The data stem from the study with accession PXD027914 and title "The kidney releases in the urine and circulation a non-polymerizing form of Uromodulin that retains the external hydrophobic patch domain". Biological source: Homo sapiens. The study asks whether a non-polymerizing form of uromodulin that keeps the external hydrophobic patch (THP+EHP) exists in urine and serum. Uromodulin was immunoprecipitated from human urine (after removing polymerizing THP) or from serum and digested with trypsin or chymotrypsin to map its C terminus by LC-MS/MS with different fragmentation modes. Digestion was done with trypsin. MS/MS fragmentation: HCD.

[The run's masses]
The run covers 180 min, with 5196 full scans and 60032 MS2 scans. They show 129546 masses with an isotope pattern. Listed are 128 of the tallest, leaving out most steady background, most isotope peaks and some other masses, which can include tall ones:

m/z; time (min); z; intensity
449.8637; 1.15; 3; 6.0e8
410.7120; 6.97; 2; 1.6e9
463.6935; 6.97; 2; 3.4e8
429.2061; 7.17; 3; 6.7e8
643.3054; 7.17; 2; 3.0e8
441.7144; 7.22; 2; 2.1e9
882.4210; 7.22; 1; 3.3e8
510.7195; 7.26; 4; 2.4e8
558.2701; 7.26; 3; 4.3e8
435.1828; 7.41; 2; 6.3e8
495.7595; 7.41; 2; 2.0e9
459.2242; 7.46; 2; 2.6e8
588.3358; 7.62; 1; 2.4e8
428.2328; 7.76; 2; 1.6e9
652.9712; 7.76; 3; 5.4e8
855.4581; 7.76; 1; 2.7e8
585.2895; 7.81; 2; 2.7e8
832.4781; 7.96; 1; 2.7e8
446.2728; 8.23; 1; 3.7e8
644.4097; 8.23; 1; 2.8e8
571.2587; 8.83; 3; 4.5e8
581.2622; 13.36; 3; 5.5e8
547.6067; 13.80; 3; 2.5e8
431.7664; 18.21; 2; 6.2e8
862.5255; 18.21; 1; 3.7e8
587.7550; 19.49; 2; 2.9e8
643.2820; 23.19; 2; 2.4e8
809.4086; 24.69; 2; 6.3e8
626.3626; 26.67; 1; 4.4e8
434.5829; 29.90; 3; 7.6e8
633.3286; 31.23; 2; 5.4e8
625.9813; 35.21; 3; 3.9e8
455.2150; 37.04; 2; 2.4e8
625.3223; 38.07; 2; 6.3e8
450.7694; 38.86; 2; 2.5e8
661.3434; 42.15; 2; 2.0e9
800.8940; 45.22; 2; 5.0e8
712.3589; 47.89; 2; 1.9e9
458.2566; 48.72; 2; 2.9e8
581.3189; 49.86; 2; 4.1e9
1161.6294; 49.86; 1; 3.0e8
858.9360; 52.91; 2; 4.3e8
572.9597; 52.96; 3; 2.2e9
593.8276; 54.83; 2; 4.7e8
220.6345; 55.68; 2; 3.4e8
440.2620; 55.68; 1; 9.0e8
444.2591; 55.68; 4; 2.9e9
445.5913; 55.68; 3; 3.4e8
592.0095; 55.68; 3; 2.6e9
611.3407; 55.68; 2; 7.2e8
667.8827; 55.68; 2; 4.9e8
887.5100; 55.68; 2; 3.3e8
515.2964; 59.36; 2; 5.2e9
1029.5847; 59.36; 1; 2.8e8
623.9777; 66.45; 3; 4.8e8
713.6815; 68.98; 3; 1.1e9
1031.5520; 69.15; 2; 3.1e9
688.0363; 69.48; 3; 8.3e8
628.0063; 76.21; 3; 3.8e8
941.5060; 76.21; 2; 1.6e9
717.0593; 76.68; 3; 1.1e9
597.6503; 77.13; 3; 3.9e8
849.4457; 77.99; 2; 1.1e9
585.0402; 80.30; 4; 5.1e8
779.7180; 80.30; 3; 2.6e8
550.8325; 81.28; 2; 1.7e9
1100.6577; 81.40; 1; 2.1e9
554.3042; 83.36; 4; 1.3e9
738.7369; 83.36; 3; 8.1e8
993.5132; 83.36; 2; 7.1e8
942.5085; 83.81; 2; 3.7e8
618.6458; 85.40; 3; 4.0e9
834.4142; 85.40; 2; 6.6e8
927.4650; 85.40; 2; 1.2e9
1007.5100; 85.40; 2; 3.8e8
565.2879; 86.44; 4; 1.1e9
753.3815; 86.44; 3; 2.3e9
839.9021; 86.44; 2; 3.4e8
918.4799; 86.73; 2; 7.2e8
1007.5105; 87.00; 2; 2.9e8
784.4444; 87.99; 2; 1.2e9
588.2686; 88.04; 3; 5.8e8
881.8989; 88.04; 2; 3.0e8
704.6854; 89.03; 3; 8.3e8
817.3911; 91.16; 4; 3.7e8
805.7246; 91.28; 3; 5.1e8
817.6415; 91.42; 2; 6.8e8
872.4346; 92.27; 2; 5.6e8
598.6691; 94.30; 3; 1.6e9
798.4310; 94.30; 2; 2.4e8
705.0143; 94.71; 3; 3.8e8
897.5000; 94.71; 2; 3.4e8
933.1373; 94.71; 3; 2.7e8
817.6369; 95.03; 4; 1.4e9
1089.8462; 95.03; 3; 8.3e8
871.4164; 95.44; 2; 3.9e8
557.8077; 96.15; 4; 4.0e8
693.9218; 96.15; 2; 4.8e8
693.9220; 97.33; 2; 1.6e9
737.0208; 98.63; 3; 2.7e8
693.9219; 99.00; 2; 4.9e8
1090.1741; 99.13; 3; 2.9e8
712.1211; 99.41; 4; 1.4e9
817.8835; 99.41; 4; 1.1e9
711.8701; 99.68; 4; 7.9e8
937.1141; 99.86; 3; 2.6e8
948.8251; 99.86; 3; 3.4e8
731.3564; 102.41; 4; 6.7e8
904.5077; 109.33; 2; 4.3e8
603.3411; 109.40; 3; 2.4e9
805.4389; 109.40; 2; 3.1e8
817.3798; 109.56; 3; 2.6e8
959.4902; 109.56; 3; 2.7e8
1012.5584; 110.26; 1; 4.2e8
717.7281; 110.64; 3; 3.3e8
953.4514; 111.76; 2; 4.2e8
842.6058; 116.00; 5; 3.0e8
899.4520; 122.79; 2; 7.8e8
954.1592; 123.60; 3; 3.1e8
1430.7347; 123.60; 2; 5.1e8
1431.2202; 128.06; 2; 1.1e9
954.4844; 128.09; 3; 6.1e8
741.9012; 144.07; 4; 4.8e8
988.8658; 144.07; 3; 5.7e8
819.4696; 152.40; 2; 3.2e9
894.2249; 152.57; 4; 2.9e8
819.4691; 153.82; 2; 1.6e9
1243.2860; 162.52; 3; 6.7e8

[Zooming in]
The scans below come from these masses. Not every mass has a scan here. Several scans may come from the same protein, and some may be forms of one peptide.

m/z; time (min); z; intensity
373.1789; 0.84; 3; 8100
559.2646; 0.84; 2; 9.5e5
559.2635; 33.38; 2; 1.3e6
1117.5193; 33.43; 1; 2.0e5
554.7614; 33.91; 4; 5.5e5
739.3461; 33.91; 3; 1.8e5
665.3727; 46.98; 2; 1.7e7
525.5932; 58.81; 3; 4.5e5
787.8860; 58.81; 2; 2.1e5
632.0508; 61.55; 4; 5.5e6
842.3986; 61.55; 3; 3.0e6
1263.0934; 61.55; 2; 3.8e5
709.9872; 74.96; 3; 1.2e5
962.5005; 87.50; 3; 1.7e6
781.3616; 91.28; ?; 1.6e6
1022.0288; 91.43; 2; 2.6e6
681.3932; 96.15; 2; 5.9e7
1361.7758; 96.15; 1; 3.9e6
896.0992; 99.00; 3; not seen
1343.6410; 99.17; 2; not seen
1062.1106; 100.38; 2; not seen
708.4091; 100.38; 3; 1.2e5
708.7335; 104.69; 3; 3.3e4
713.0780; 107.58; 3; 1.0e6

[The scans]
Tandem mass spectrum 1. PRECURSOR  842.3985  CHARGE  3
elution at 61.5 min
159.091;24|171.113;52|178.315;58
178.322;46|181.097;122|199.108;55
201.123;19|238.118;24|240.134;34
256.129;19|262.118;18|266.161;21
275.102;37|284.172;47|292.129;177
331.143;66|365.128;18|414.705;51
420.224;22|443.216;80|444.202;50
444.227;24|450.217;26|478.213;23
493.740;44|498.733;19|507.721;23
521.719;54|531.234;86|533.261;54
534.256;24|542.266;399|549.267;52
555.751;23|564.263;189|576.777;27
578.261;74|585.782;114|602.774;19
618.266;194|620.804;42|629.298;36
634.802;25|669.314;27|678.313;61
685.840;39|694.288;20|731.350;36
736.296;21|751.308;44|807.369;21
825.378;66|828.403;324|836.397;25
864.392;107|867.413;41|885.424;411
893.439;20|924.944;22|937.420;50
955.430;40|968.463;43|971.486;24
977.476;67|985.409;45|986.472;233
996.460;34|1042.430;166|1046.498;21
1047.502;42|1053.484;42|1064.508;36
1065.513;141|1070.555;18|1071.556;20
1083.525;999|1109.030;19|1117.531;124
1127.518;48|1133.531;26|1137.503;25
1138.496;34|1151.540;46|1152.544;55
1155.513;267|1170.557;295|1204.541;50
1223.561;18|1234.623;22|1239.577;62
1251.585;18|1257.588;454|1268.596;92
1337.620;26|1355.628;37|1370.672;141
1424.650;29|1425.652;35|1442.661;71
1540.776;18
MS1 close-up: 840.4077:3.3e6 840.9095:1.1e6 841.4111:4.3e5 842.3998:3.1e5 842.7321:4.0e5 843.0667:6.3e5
Peptide call: YQKEEFC(cam)GLLSSPTGPLSSC(cam)HK, probability 0.99
Fragment matches: y2 284.172, y3 444.202, y4 531.234, y5 618.266, y6 731.350, y7 828.403, y7^2 414.705, y8 885.424, y8^2 443.216, y9 986.472, y9^2 493.740, y10 1083.525, y10^2 542.266, y11 1170.557, y11^2 585.782, y12 1257.588, y12^2 629.298, y13 1370.672, y13^2 685.840, y15 1540.776, y19^2 1053.484, y20^2 1117.531, b2 292.129, b3 420.224, b4 549.267, b5 678.313, b6 825.378, b7 985.409, b8 1042.430, b8^2 521.719, b9 1155.513, b9^2 578.261, b10 1268.596, b10^2 634.802, b11 1355.628, b12 1442.661, y2-H2O 266.161, y8-H2O 867.413, y9-H2O 968.463, y10-H2O 1065.513, y10-H2O^2 533.261, y11-H2O 1152.544, y11-H2O^2 576.777, y12-H2O 1239.577, b2-NH3 275.102, b5-NH3^2 331.143, b6-H2O 807.369, b9-H2O 1137.503, b9-NH3 1138.496, b11-H2O 1337.620, b11-H2O^2 669.314, b12-H2O 1424.650, a9 1127.518, prec-H2O^3 836.397, int GL 171.113, int PT-H2O 181.097, int PT 199.108, int LS 201.123, int PTG-H2O 238.118, int PTG 256.129, int FC(cam)G 365.128, int C(cam)GLL 444.227, int FC(cam)GL 478.213, int KEEF 534.256, b12-H2O isotope 1425.652

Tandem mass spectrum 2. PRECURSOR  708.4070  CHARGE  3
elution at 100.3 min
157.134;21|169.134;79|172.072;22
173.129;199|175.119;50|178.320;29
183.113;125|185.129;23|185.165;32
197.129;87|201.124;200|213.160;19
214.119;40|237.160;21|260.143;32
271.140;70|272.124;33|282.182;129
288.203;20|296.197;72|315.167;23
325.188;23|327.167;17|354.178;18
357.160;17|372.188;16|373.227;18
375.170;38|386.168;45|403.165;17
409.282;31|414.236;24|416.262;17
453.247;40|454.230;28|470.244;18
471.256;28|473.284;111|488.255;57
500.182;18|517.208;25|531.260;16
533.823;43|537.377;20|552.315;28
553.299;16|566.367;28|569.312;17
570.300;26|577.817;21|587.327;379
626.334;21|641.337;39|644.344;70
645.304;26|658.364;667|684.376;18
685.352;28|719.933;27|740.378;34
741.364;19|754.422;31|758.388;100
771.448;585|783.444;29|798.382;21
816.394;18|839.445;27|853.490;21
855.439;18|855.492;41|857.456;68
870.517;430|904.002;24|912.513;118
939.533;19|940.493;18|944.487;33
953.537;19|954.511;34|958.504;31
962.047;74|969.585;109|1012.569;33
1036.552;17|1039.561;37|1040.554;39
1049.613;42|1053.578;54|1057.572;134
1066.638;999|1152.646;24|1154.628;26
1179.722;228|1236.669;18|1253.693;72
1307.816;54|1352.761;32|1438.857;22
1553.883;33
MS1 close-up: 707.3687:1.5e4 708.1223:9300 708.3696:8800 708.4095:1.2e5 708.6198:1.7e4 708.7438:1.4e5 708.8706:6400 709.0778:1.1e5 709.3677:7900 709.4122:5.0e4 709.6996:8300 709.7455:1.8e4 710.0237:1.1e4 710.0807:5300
Peptide call: VTVNGVDMKLPVVLANGQIR, probability 0.99
Fragment matches: y1 175.119, y2 288.203, y3 416.262, y4 473.284, y5 587.327, y6 658.364, y7 771.448, y8 870.517, y9 969.585, y10 1066.638, y10^2 533.823, y11 1179.722, y12 1307.816, y13 1438.857, y13^2 719.933, y14 1553.883, y16^2 855.492, y17^2 912.513, y18^2 962.047, y19^2 1012.569, b2 201.124, b4 414.236, b5 471.256, b7 685.352, b8 816.394, b9 944.487, b10 1057.572, b11 1154.628, b11^2 577.817, b12 1253.693, b13 1352.761, y5-NH3 570.300, y6-NH3 641.337, y7-NH3 754.422, y8-NH3 853.490, y10-NH3 1049.613, y17-NH3^2 904.002, y18-NH3^2 953.537, b2-H2O 183.113, b3-H2O 282.182, b5-H2O 453.247, b5-NH3 454.230, b6-H2O 552.315, b6-NH3 553.299, b8-H2O 798.382, b10-H2O 1039.561, b10-NH3 1040.554, b12-NH3 1236.669, a2 173.129, int LA-CO 157.134, int PV-CO 169.134, int NG 172.072, int LA 185.129, int VL-CO 185.165, int PV 197.129, int VL 213.160, int VN 214.119, int MK 260.143, int VNG 271.140, int GVD 272.124, int PVV 296.197, int TVN 315.167, int TVNG 372.188, int MKL 373.227, int DMK 375.170, int NGVD 386.168, int GVDM 403.165, int LPVV 409.282, int DMKL 488.255

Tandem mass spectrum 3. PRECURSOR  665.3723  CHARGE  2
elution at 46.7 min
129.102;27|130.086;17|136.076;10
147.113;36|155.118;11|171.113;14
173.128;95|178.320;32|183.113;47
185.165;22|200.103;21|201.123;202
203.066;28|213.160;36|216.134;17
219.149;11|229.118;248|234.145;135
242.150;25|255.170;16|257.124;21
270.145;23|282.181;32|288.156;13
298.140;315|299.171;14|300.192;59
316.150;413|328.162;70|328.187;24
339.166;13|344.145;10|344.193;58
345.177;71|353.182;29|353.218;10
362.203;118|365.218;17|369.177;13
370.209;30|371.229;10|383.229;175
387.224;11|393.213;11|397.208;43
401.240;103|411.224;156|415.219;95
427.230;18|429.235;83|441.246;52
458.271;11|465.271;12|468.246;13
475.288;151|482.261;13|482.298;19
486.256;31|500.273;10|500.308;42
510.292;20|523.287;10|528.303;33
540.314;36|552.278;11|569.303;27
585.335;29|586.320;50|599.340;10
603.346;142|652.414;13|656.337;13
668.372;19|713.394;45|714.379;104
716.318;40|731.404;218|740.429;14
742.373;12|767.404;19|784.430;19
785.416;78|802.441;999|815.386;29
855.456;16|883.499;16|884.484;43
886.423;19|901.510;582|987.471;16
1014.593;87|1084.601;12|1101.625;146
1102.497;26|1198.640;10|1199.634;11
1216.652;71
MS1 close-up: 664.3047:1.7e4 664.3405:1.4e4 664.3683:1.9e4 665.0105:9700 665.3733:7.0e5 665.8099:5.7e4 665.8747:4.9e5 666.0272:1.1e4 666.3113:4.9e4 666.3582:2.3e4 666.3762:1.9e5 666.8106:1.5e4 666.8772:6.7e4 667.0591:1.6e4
Peptide call: LDSLVAQQLQSK, probability 0.99
Fragment matches: y1 147.113, y2 234.145, y3 362.203, y4 475.288, y5 603.346, y6 731.404, y7 802.441, y8 901.510, y9 1014.593, y10 1101.625, y11 1216.652, b2 229.118, b3 316.150, b4 429.235, b5 528.303, b6 599.340, b8 855.456, y1-H2O 129.102, y1-NH3 130.086, y2-H2O 216.134, y3-H2O 344.193, y3-NH3 345.177, y5-H2O 585.335, y5-NH3 586.320, y6-H2O 713.394, y6-NH3 714.379, y7-H2O 784.430, y7-NH3 785.416, y7-NH3^2 393.213, y8-H2O 883.499, y8-NH3 884.484, y10-NH3 1084.601, y11-H2O 1198.640, y11-NH3 1199.634, b3-H2O 298.140, b4-H2O 411.224, b5-H2O 510.292, a2 201.123, a3 288.156, a4 401.240, a5 500.308, int VA 171.113, int LV-CO 185.165, int AQ 200.103, int DS 203.066, int LV 213.160, int QL 242.150, int QQ 257.124, int SLV-H2O 282.181, int VAQ 299.171, int SLV 300.192, int AQQ 328.162, int QQL 370.209, int SLVA 371.229, int DSLV 415.219, int VAQQ 427.230, int AQQL 441.246

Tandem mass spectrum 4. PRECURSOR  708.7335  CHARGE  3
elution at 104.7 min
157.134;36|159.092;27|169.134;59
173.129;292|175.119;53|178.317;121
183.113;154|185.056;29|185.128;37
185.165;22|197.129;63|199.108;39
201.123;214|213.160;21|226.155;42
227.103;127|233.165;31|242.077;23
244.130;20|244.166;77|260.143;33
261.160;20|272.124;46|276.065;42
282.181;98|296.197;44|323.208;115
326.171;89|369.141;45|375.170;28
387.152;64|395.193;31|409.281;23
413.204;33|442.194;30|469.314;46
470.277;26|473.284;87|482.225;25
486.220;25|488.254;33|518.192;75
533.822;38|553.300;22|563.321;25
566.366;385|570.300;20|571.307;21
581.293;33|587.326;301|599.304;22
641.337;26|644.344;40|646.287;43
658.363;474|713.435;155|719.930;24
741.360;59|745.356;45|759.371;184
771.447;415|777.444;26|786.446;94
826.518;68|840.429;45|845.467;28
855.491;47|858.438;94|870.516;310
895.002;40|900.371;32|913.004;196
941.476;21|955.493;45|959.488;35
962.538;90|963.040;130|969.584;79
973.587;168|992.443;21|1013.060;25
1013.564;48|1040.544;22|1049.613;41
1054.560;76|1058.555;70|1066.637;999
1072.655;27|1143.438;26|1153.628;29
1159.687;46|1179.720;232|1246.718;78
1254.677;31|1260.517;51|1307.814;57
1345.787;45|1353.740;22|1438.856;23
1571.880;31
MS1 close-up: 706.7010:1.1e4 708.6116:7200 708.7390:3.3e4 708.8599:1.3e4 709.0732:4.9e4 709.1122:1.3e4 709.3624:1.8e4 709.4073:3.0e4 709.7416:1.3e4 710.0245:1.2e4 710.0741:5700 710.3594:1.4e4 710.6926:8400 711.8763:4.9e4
Against scan 2, this peptide measures about 0.98 Da heavier. Shared peaks include that scan's y9, y10, y10^2, y11, y12, y13, y13^2 and y16^2. Moved by the same mass, divided by the ion's charge: that scan's b10 to 1058.555, b12 to 1254.677, b13 to 1353.740, y17^2 to 913.004, y18^2 to 962.538.
Peptide call: VTVN(deam)GVDMKLPVVLANGQIR, probability 0.99
Fragment matches: y1 175.119, y4 473.284, y5 587.326, y6 658.363, y7 771.447, y8 870.516, y9 969.584, y10 1066.637, y10^2 533.822, y11 1179.720, y12 1307.814, y13 1438.856, y13^2 719.930, y14^2 777.444, y16^2 855.491, y17^2 913.004, y18^2 962.538, y19^2 1013.060, b2 201.123, b6 571.307, b10 1058.555, b12 1254.677, b13 1353.740, y5-NH3 570.300, y6-NH3 641.337, y10-NH3 1049.613, b2-H2O 183.113, b3-H2O 282.181, b6-H2O 553.300, b10-H2O 1040.544, a2 173.129, int LA-CO 157.134, int PV-CO 169.134, int LA 185.128, int VL-CO 185.165, int PV 197.129, int VL 213.160, int MK 260.143, int VN(deam)G 272.124, int PVV 296.197, int DMK 375.170, int N(deam)GVD 387.152, int LPVV 409.281, int MKLP 470.277, int DMKL 488.254, y18^2 isotope 963.040, y19^2 isotope 1013.564

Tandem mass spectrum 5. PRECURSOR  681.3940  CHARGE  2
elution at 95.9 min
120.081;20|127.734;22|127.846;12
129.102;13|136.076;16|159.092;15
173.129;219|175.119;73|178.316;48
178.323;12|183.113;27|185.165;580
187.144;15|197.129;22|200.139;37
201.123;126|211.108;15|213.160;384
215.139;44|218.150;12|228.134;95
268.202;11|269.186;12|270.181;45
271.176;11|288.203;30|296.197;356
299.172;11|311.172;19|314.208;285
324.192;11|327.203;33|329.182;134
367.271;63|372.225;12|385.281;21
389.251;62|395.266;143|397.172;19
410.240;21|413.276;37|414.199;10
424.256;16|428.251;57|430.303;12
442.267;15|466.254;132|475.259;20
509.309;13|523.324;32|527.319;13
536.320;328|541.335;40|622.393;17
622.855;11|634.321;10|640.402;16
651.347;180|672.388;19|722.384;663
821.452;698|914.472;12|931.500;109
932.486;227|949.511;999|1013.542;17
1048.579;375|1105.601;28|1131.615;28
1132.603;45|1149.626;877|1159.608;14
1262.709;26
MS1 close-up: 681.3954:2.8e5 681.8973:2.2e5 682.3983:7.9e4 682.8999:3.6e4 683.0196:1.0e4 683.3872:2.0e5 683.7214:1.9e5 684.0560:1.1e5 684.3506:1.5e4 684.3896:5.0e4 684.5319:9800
Peptide call: VITVQVAN(deam)FTLR, probability 0.99
Fragment matches: y1 175.119, y2 288.203, y3 389.251, y4 536.320, y5 651.347, y6 722.384, y7 821.452, y8 949.511, y8^2 475.259, y9 1048.579, y10 1149.626, y11 1262.709, b2 213.160, b3 314.208, b4 413.276, b5 541.335, b6 640.402, y2-NH3 271.176, y3-NH3 372.225, y5-NH3 634.321, y8-H2O 931.500, y8-NH3 932.486, y8-H2O^2 466.254, y10-H2O 1131.615, y10-NH3 1132.603, y11-H2O^2 622.855, b3-H2O 296.197, b4-H2O 395.266, b5-H2O 523.324, b6-H2O 622.393, a2 185.165, a4 385.281, prec-H2O^2 672.388, int TV-CO 173.129, int TV-H2O 183.113, int IT-CO 187.144, int IT-H2O 197.129, int VQ-CO 200.139, int TV 201.123, int IT 215.139, int VQ 228.134, int QVA 299.172, int TVQ-H2O 311.172, int VQV 327.203, int TVQ 329.182, int QVAN(deam) 414.199, int TVQV 428.251, int ITVQ 442.267, imm F 120.081

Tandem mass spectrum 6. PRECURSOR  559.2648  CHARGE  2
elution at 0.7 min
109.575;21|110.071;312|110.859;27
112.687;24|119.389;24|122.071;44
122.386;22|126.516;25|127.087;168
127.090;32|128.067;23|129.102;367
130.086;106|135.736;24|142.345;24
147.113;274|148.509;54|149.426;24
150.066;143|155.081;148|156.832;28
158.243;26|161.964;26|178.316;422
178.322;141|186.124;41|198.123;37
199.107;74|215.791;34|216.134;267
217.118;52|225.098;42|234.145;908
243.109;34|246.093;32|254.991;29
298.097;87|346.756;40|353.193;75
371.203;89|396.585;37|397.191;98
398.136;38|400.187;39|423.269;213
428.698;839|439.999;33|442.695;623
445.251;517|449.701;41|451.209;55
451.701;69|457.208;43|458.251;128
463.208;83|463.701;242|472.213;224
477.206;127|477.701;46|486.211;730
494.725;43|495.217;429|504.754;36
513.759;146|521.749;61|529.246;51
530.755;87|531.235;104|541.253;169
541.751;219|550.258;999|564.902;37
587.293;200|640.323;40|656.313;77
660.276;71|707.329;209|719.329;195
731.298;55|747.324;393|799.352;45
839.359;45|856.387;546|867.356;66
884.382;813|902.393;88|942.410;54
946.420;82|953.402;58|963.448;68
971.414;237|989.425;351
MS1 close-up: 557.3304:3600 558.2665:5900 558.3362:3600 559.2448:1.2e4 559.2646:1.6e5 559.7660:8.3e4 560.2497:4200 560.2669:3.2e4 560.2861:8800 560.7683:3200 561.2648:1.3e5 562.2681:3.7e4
Peptide call: GPFREC(cam)HSK, probability 0.99
Fragment matches: y1 147.113, y2 234.145, y3 371.203, y4 531.235, y5 660.276, y7 963.448, y8^2 530.755, b2 155.081, b4 458.251, b5 587.293, b6 747.324, b7 884.382, b7^2 442.695, b8 971.414, b8^2 486.211, y1-H2O 129.102, y1-NH3 130.086, y2-H2O 216.134, y2-NH3 217.118, y3-H2O 353.193, y6-NH3 799.352, y7-NH3 946.420, y8-H2O^2 521.749, b7-NH3 867.356, b8-H2O 953.402, b8-H2O^2 477.206, b8-NH3^2 477.701, a2 127.087, a6 719.329, a7 856.387, prec-H2O^2 550.258, int HS 225.098, int C(cam)H 298.097, imm H 110.071

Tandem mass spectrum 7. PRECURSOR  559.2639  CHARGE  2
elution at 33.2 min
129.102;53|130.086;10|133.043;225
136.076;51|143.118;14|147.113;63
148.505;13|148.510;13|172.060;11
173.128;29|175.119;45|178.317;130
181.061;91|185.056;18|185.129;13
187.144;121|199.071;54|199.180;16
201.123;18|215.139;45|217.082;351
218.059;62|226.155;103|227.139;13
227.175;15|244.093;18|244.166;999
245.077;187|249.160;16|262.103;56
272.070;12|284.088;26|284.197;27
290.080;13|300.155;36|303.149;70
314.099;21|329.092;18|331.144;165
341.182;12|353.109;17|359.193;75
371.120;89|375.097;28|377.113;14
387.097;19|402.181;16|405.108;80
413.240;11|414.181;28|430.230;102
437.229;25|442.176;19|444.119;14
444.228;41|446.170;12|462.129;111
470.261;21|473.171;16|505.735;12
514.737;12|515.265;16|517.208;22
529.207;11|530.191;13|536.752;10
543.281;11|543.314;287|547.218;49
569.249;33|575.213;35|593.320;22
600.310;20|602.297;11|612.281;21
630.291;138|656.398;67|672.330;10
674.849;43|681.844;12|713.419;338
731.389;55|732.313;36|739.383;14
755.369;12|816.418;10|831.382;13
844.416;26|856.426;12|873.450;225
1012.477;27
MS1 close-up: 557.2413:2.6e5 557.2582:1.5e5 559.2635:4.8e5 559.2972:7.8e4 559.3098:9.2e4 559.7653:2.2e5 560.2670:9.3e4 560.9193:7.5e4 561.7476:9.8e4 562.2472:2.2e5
Peptide call: N(deam)EC(cam)GILADPK, probability 0.99
Fragment matches: y1 147.113, y2 244.166, y3 359.193, y4 430.230, y5 543.314, y6 656.398, y7 713.419, y8 873.450, y8^2 437.229, b2 245.077, b3 405.108, b4 462.129, b5 575.213, y1-H2O 129.102, y1-NH3 130.086, y2-H2O 226.155, y2-NH3 227.139, y3-H2O 341.182, y8-NH3 856.426, b3-H2O 387.097, b4-H2O 444.119, a2 217.082, a3 377.113, a5 547.218, int LA 185.129, int IL-CO 199.180, int C(cam)G 218.059, int IL 227.175, int EC(cam)-H2O 272.070, int GIL 284.197, int EC(cam) 290.080, int LAD 300.155, int C(cam)GI 331.144, int ILAD 413.240, int C(cam)GIL 444.228, imm C(cam) 133.043

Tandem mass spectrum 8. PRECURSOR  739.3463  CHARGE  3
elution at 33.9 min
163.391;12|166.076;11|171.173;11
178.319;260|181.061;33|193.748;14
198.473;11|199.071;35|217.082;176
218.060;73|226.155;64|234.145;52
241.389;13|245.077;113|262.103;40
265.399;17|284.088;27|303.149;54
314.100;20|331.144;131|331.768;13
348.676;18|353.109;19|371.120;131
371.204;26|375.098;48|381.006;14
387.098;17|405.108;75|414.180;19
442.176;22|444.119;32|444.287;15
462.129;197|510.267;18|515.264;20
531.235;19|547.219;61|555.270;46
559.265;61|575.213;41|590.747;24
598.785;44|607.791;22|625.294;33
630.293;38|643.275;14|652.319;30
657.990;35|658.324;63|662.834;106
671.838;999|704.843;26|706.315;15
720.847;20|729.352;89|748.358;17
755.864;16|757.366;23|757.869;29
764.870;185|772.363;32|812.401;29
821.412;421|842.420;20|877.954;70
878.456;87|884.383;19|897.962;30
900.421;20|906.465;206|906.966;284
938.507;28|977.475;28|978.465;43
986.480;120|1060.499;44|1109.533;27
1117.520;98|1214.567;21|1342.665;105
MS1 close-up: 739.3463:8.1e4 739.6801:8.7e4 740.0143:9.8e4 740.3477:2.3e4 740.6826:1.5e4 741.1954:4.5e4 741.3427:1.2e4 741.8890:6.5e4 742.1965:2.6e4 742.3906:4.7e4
Against scan 7, this peptide measures about 1098.50 Da heavier. Recurring here: that scan's b2, b3, b4 and b5. Shifted by that mass, divided by the ion's charge: scan 7's y2 to 1342.665 (y11 here), y8^2 to 986.480 (y17^2 here).
Peptide call: N(deam)EC(cam)GILADPKGPFREC(cam)HSK, probability 0.98
Fragment matches: y2 234.145, y3 371.204, y4 531.235, y8 1060.499, y9 1117.520, y9^2 559.265, y11 1342.665, y11^2 671.838, y12^2 729.352, y13^2 764.870, y14^2 821.412, y15^2 877.954, y16^2 906.465, y17^2 986.480, y17^3 657.990, b2 245.077, b3 405.108, b4 462.129, b5 575.213, y11-H2O^2 662.834, y13-H2O^2 755.864, y14-H2O^2 812.401, y17-H2O^2 977.475, b3-H2O 387.098, b4-H2O 444.119, a2 217.082, a5 547.219, int C(cam)G 218.060, int PK 226.155, int C(cam)GI 331.144, y17^3 isotope 658.324, y15^2 isotope 878.456, y16^2 isotope 906.966

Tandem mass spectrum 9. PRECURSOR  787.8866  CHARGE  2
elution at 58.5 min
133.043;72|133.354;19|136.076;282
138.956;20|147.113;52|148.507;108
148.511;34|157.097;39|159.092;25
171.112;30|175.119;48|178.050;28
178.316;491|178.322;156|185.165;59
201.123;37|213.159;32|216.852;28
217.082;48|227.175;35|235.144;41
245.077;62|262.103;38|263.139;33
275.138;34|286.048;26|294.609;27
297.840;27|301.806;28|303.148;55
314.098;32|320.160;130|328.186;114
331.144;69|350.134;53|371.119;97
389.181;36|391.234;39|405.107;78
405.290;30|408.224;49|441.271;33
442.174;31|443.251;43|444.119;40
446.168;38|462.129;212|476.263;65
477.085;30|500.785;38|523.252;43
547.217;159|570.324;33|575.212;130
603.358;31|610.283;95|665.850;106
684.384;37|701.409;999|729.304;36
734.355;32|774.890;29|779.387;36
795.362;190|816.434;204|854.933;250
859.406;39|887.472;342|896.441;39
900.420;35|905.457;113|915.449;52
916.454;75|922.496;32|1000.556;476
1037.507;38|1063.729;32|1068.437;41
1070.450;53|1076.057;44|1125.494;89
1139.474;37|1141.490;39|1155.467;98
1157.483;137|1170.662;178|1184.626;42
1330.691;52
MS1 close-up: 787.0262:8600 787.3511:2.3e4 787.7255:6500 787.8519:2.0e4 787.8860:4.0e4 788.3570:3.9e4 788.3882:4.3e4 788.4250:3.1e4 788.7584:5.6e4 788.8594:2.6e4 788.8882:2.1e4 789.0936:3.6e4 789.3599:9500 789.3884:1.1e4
Against scan 7, the neutral mass is about 457.25 Da heavier. Shared peaks include scan 7's b2, b3, b4 and b5. Moved by the same mass: scan 7's y2 to 701.409 (y6 here), y3 to 816.434 (y7 here), y4 to 887.472 (y8 here), y5 to 1000.556 (y9 here), y7 to 1170.662 (y11 here).
Peptide call: N(deam)EC(cam)GILADPKGPFR, probability 0.99
Fragment matches: y1 175.119, y4 476.263, y6 701.409, y7 816.434, y8 887.472, y9 1000.556, y9^2 500.785, y11 1170.662, y12 1330.691, y12^2 665.850, b2 245.077, b3 405.107, b4 462.129, b5 575.212, y6-NH3 684.384, b4-H2O 444.119, a2 217.082, a5 547.217, int GI 171.112, int IL 227.175, int C(cam)GI 331.144, imm C(cam) 133.043

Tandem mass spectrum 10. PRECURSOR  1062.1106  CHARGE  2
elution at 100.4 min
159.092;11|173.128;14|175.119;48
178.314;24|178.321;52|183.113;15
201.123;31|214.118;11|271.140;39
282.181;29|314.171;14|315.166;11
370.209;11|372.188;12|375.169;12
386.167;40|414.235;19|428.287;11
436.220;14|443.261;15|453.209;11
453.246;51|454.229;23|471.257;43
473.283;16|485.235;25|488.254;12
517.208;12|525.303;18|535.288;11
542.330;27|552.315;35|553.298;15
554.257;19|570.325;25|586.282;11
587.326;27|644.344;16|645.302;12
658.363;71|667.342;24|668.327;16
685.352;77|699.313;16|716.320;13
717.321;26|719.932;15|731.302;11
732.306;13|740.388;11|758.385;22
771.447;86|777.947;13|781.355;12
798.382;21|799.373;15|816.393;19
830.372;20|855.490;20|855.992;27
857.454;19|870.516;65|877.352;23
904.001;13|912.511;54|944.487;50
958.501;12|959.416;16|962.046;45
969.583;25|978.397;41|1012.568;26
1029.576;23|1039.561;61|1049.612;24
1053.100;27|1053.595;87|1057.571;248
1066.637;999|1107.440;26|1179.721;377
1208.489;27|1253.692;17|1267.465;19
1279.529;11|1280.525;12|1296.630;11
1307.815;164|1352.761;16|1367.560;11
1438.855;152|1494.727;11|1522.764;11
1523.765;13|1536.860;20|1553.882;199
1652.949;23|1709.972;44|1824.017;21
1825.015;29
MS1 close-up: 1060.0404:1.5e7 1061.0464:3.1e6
The same neutral mass as scan 2, in a different charge state and at about the same time. Shared peaks include scan 2's y12, y13, y13^2, y14, y16^2, y17^2, y18^2 and y19^2.
Peptide call: VTVNGVDMKLPVVLANGQIR, probability 0.99
Fragment matches: y1 175.119, y4 473.283, y5 587.326, y6 658.363, y7 771.447, y8 870.516, y9 969.583, y10 1066.637, y11 1179.721, y12 1307.815, y13 1438.855, y13^2 719.932, y14 1553.882, y15 1652.949, y16 1709.972, y16^2 855.490, y17 1824.017, y17^2 912.511, y18^2 962.046, y19^2 1012.568, b2 201.123, b4 414.235, b5 471.257, b6 570.325, b7 685.352, b8 816.393, b9 944.487, b10 1057.571, b12 1253.692, b13 1352.761, y10-NH3 1049.612, y10-NH3^2 525.303, y17-NH3^2 904.001, b2-H2O 183.113, b3-H2O 282.181, b5-H2O 453.246, b5-NH3 454.229, b6-H2O 552.315, b6-NH3 553.298, b7-H2O 667.342, b7-NH3 668.327, b8-H2O 798.382, b8-NH3 799.373, b10-H2O 1039.561, a2 173.128, a5 443.261, a6 542.330, a10 1029.576, prec-H2O^2 1053.100, prec-NH3^2 1053.595, int VN 214.118, int VNG 271.140, int TVN 315.166, int VNGV 370.209, int TVNG 372.188, int DMK 375.169, int NGVD 386.167, int DMKL 488.254, y16^2 isotope 855.992, y17 isotope 1825.015
Likely also present: KC(cam)DPTEVELDNQIVTATQSNIC(cam)DEDSATETC(cam)YTYDR, 4+, precursor 1061.21. Ions: y3 453.209, y4 554.257, y5 717.321, b6 731.302, b7 830.372, y6 877.352, b8 959.416, y7 978.397, y8 1107.440, y9 1208.489, y10 1279.529

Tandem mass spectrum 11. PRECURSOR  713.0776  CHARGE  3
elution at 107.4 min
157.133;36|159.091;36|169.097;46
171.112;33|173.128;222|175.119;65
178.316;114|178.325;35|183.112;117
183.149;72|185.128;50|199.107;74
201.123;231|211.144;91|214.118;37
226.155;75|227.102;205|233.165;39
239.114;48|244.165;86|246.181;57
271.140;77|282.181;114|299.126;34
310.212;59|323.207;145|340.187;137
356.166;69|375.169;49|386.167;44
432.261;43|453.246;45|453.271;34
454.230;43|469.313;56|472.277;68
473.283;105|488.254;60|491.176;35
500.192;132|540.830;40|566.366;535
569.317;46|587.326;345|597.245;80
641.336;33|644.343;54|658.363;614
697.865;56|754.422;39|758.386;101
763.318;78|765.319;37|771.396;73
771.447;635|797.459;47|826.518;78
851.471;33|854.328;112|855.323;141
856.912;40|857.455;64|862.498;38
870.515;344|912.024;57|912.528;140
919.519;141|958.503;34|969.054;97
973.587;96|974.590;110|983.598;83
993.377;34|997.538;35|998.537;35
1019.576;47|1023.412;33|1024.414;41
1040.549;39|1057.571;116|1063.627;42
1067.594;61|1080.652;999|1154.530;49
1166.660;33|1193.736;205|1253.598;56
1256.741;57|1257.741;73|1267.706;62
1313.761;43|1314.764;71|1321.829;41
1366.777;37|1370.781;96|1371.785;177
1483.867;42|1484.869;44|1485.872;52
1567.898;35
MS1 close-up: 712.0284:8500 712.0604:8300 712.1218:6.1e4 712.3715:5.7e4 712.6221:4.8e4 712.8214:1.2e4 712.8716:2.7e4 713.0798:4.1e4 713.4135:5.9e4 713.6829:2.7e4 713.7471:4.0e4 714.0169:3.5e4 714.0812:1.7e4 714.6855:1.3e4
Peptide call: unidentified

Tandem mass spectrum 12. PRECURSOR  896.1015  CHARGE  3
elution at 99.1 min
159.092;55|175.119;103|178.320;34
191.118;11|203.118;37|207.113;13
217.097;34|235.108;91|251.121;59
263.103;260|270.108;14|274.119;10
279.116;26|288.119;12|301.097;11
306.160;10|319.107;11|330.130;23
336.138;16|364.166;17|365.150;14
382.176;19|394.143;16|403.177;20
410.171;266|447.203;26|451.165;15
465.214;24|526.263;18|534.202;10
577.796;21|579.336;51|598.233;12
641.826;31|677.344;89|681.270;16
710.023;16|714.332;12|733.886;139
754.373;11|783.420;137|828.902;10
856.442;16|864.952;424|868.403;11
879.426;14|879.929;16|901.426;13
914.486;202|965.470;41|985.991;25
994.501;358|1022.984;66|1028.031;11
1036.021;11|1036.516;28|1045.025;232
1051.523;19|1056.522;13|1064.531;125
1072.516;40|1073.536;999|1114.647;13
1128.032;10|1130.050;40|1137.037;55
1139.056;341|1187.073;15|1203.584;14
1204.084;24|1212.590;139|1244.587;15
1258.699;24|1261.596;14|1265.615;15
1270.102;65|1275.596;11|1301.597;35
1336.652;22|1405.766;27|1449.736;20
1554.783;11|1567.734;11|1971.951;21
Peptide call: FDFMGTC(cam)VYVLAQTC(cam)GTRPGLHR, probability 0.90
Fragment matches: y1 175.119, y5 579.336, y10^2 577.796, y11^2 641.826, y12^2 677.344, y13^2 733.886, y14^2 783.420, y15^2 864.952, y16^2 914.486, y17^2 994.501, y18^2 1045.025, y19^2 1073.536, y20^2 1139.056, y21^2 1212.590, y22^2 1270.102, b2 263.103, b3 410.171, b5 598.233, y9-NH3 1036.516, y11-NH3 1265.615, y12-NH3 1336.652, y13-NH3 1449.736, y15-NH3^2 856.442, y17-NH3^2 985.991, y18-H2O^2 1036.021, y19-H2O^2 1064.531, y20-H2O^2 1130.050, y21-H2O^2 1203.584, y21-NH3^2 1204.084, y22-NH3^2 1261.596, b6-H2O 681.270, a2 235.108, a3 382.176, int FM-CO 251.121, int FM 279.116, int GTC(cam)-H2O 301.097, int GTC(cam) 319.107, int FMG 336.138, int DFM 394.143, int DFMG 451.165

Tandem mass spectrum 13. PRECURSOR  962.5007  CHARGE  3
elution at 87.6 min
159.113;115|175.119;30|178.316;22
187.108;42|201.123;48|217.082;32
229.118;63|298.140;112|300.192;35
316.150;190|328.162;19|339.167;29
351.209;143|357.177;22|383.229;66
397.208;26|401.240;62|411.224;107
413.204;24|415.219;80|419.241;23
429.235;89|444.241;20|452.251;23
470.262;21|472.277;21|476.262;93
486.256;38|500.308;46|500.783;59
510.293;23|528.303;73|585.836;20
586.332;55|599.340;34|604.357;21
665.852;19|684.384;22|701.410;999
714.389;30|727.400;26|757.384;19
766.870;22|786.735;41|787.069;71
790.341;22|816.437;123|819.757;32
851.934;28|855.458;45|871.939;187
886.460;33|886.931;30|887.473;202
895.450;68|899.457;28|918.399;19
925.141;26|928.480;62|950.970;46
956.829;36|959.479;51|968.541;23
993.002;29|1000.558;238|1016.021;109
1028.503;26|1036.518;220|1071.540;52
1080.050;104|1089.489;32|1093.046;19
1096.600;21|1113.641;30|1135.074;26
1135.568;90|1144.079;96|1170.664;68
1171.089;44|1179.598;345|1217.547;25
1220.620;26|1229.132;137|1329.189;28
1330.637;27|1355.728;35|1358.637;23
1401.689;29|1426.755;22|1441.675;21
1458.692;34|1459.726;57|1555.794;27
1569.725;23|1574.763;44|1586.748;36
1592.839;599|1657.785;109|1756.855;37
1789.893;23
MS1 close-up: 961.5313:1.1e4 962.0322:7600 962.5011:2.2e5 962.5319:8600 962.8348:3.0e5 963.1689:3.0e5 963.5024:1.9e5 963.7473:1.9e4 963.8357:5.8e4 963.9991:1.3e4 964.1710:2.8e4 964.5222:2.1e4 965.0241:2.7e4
Relative to scan 9, the neutral mass is about 1310.72 Da heavier. Shared peaks include that scan's y4, y6, y7, y8, y9, y9^2, y11 and y12^2. Moved by the same mass: scan 9's b2 to 1555.794 (b14 here).
Peptide call: LDSLVAQQLQSKN(deam)EC(cam)GILADPKGPFR, probability 0.99
Fragment matches: y1 175.119, y3 419.241, y4 476.262, y5 604.357, y6 701.410, y6^2 351.209, y7 816.437, y8 887.473, y8^2 444.241, y9 1000.558, y9^2 500.783, y10 1113.641, y11 1170.664, y11^2 585.836, y12^2 665.852, y13 1459.726, y14 1574.763, y15^2 851.934, y16 1789.893, y16^2 895.450, y17^2 959.479, y18^2 1016.021, y19^2 1080.050, y20^2 1144.079, y21^2 1179.598, y22^2 1229.132, y24^2 1329.189, y24^3 886.460, b2 229.118, b3 316.150, b4 429.235, b5 528.303, b6 599.340, b7 727.400, b8 855.458, b9 968.541, b10 1096.600, b13 1426.755, b14 1555.794, b16^2 886.931, b20^2 1093.046, y6-NH3 684.384, y17-NH3^2 950.970, y19-NH3^2 1071.540, y20-H2O^2 1135.074, y20-NH3^2 1135.568, y21-NH3^2 1171.089, y22-NH3^2 1220.620, b3-H2O 298.140, b4-H2O 411.224, b5-H2O 510.293, a2 201.123, a4 401.240, a5 500.308, prec-NH3^3 956.829, int SLV 300.192, int AQQ 328.162, int LADP 397.208, int DSLV 415.219

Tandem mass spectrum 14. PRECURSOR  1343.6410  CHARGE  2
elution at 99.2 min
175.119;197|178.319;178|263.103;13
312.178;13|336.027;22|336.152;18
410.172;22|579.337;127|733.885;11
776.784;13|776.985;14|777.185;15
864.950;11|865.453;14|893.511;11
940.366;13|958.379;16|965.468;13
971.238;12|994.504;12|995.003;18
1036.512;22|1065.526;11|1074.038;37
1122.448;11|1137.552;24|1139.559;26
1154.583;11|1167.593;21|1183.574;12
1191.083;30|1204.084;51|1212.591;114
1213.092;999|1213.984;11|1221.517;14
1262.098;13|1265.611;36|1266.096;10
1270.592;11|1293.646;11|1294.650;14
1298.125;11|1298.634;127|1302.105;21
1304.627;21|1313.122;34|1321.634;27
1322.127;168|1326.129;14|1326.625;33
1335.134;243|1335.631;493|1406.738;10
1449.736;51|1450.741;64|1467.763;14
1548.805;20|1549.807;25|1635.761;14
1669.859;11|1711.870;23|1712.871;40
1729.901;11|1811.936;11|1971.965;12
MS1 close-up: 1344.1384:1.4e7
Same neutral mass as scan 12, in a different charge state and at about the same time. The peaks in common include that scan's b2, b3, y1, y5, y13^2, y15^2, y17^2 and y21^2.
Peptide call: FDFMGTC(cam)VYVLAQTC(cam)GTRPGLHR, probability 0.90
Fragment matches: y1 175.119, y2 312.178, y5 579.337, y8 893.511, y10 1154.583, y13^2 733.885, y15^2 864.950, y17^2 994.504, y21^2 1212.591, b2 263.103, b3 410.172, b8 958.379, y9-NH3 1036.512, y10-NH3 1137.552, y11-NH3 1265.611, y13-NH3 1449.736, y14-NH3 1548.805, y15-NH3 1711.870, y21-NH3^2 1204.084, b8-H2O 940.366, prec-NH3^2 1335.134, y15^2 isotope 865.453, y17^2 isotope 995.003, prec-NH3^2 isotope 1335.631, y13-NH3 isotope 1450.741, y14-NH3 isotope 1549.807, y15-NH3 isotope 1712.871

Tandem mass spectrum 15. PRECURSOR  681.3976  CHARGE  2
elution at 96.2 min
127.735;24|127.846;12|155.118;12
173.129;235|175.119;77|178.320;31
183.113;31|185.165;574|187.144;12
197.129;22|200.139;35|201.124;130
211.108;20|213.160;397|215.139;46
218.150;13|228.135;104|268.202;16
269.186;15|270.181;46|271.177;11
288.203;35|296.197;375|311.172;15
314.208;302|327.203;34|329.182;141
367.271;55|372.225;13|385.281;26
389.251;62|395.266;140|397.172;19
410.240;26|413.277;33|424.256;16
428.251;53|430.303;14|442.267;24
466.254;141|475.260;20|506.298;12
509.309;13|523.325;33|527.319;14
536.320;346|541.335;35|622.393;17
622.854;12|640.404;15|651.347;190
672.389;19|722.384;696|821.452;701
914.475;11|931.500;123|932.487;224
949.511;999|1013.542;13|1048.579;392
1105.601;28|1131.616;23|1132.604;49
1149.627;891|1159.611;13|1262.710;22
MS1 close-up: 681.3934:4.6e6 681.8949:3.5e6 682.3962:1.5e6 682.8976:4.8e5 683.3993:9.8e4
The same precursor as scan 5 and at about the same time. The peaks in common include scan 5's y5, y6, y7, y8, y8^2, y9, y10 and y11.
Peptide call: VITVQVAN(deam)FTLR, probability 0.90
Fragment matches: y1 175.119, y2 288.203, y3 389.251, y4 536.320, y5 651.347, y6 722.384, y7 821.452, y8 949.511, y8^2 475.260, y9 1048.579, y10 1149.627, y11 1262.710, b2 213.160, b3 314.208, b4 413.277, b5 541.335, b6 640.404, y2-NH3 271.177, y3-NH3 372.225, y8-H2O 931.500, y8-NH3 932.487, y8-H2O^2 466.254, y10-H2O 1131.616, y10-NH3 1132.604, y11-H2O^2 622.854, b3-H2O 296.197, b4-H2O 395.266, b5-H2O 523.325, b6-H2O 622.393, a2 185.165, a4 385.281, prec-H2O^2 672.389, int TV-CO 173.129, int TV-H2O 183.113, int IT-CO 187.144, int IT-H2O 197.129, int VQ-CO 200.139, int TV 201.124, int IT 215.139, int VQ 228.135, int TVQ-H2O 311.172, int VQV 327.203, int TVQ 329.182, int TVQV 428.251, int ITVQ 442.267

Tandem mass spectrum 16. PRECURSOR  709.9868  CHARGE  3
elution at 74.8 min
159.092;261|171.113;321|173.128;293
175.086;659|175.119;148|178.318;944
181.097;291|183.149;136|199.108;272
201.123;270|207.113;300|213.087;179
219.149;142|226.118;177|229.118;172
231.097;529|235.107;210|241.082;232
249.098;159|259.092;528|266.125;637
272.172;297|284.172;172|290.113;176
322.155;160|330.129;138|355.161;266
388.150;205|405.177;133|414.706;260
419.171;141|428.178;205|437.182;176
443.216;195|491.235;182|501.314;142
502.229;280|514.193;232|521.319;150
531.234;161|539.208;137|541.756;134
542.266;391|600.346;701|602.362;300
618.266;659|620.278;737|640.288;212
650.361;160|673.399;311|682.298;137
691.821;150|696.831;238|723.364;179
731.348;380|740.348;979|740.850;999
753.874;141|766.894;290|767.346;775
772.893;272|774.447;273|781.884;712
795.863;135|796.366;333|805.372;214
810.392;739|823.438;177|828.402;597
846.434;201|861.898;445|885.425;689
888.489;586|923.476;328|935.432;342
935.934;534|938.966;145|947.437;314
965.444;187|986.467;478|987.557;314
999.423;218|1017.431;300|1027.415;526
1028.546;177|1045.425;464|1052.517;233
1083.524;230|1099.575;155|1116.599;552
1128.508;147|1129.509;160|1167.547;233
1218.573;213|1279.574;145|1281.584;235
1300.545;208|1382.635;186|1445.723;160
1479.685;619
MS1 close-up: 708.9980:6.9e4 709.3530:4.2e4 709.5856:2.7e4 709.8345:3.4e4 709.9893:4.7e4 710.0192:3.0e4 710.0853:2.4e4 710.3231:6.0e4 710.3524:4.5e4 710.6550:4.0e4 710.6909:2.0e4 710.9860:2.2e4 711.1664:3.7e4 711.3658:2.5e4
Peptide call: unassigned

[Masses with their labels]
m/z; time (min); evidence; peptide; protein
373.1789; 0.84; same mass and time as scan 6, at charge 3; GPFREC(cam)HSK; FCGBP
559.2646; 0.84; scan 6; GPFREC(cam)HSK; FCGBP
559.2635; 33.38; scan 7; N(deam)EC(cam)GILADPK; FCGBP
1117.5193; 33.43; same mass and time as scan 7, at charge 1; N(deam)EC(cam)GILADPK; FCGBP
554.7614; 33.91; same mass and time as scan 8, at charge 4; N(deam)EC(cam)GILADPKGPFREC(cam)HSK; FCGBP
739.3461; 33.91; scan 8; N(deam)EC(cam)GILADPKGPFREC(cam)HSK; FCGBP
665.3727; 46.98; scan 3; LDSLVAQQLQSK; FCGBP
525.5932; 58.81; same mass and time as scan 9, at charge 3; N(deam)EC(cam)GILADPKGPFR; FCGBP
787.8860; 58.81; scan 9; N(deam)EC(cam)GILADPKGPFR; FCGBP
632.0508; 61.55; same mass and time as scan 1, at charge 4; YQKEEFC(cam)GLLSSPTGPLSSC(cam)HK; FCGBP
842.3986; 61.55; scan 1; YQKEEFC(cam)GLLSSPTGPLSSC(cam)HK; FCGBP
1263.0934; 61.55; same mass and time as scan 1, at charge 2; YQKEEFC(cam)GLLSSPTGPLSSC(cam)HK; FCGBP
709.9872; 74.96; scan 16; unassigned; -
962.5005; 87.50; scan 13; LDSLVAQQLQSKN(deam)EC(cam)GILADPKGPFR; FCGBP
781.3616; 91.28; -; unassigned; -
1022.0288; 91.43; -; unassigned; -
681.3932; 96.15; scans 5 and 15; VITVQVAN(deam)FTLR; FCGBP
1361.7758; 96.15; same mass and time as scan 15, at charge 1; VITVQVAN(deam)FTLR; FCGBP
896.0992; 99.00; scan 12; FDFMGTC(cam)VYVLAQTC(cam)GTRPGLHR; FCGBP
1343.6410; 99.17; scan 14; FDFMGTC(cam)VYVLAQTC(cam)GTRPGLHR; FCGBP
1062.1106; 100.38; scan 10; VTVNGVDMKLPVVLANGQIR; FCGBP
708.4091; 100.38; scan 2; VTVNGVDMKLPVVLANGQIR; FCGBP
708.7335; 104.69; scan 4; VTVN(deam)GVDMKLPVVLANGQIR; FCGBP
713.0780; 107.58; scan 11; unassigned; -

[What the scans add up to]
- Scans 1, 2, 3, 4, 5, 6, 7, 8, 9, 10, 12, 13, 14 and 15: 10 peptides of IgGFc-binding protein (FCGBP, Q9Y6R7). These scans cover residues 1051-1081, 1268-1290, 1310-1321, 1329-1348 and 1455-1476 of its 5405 residues.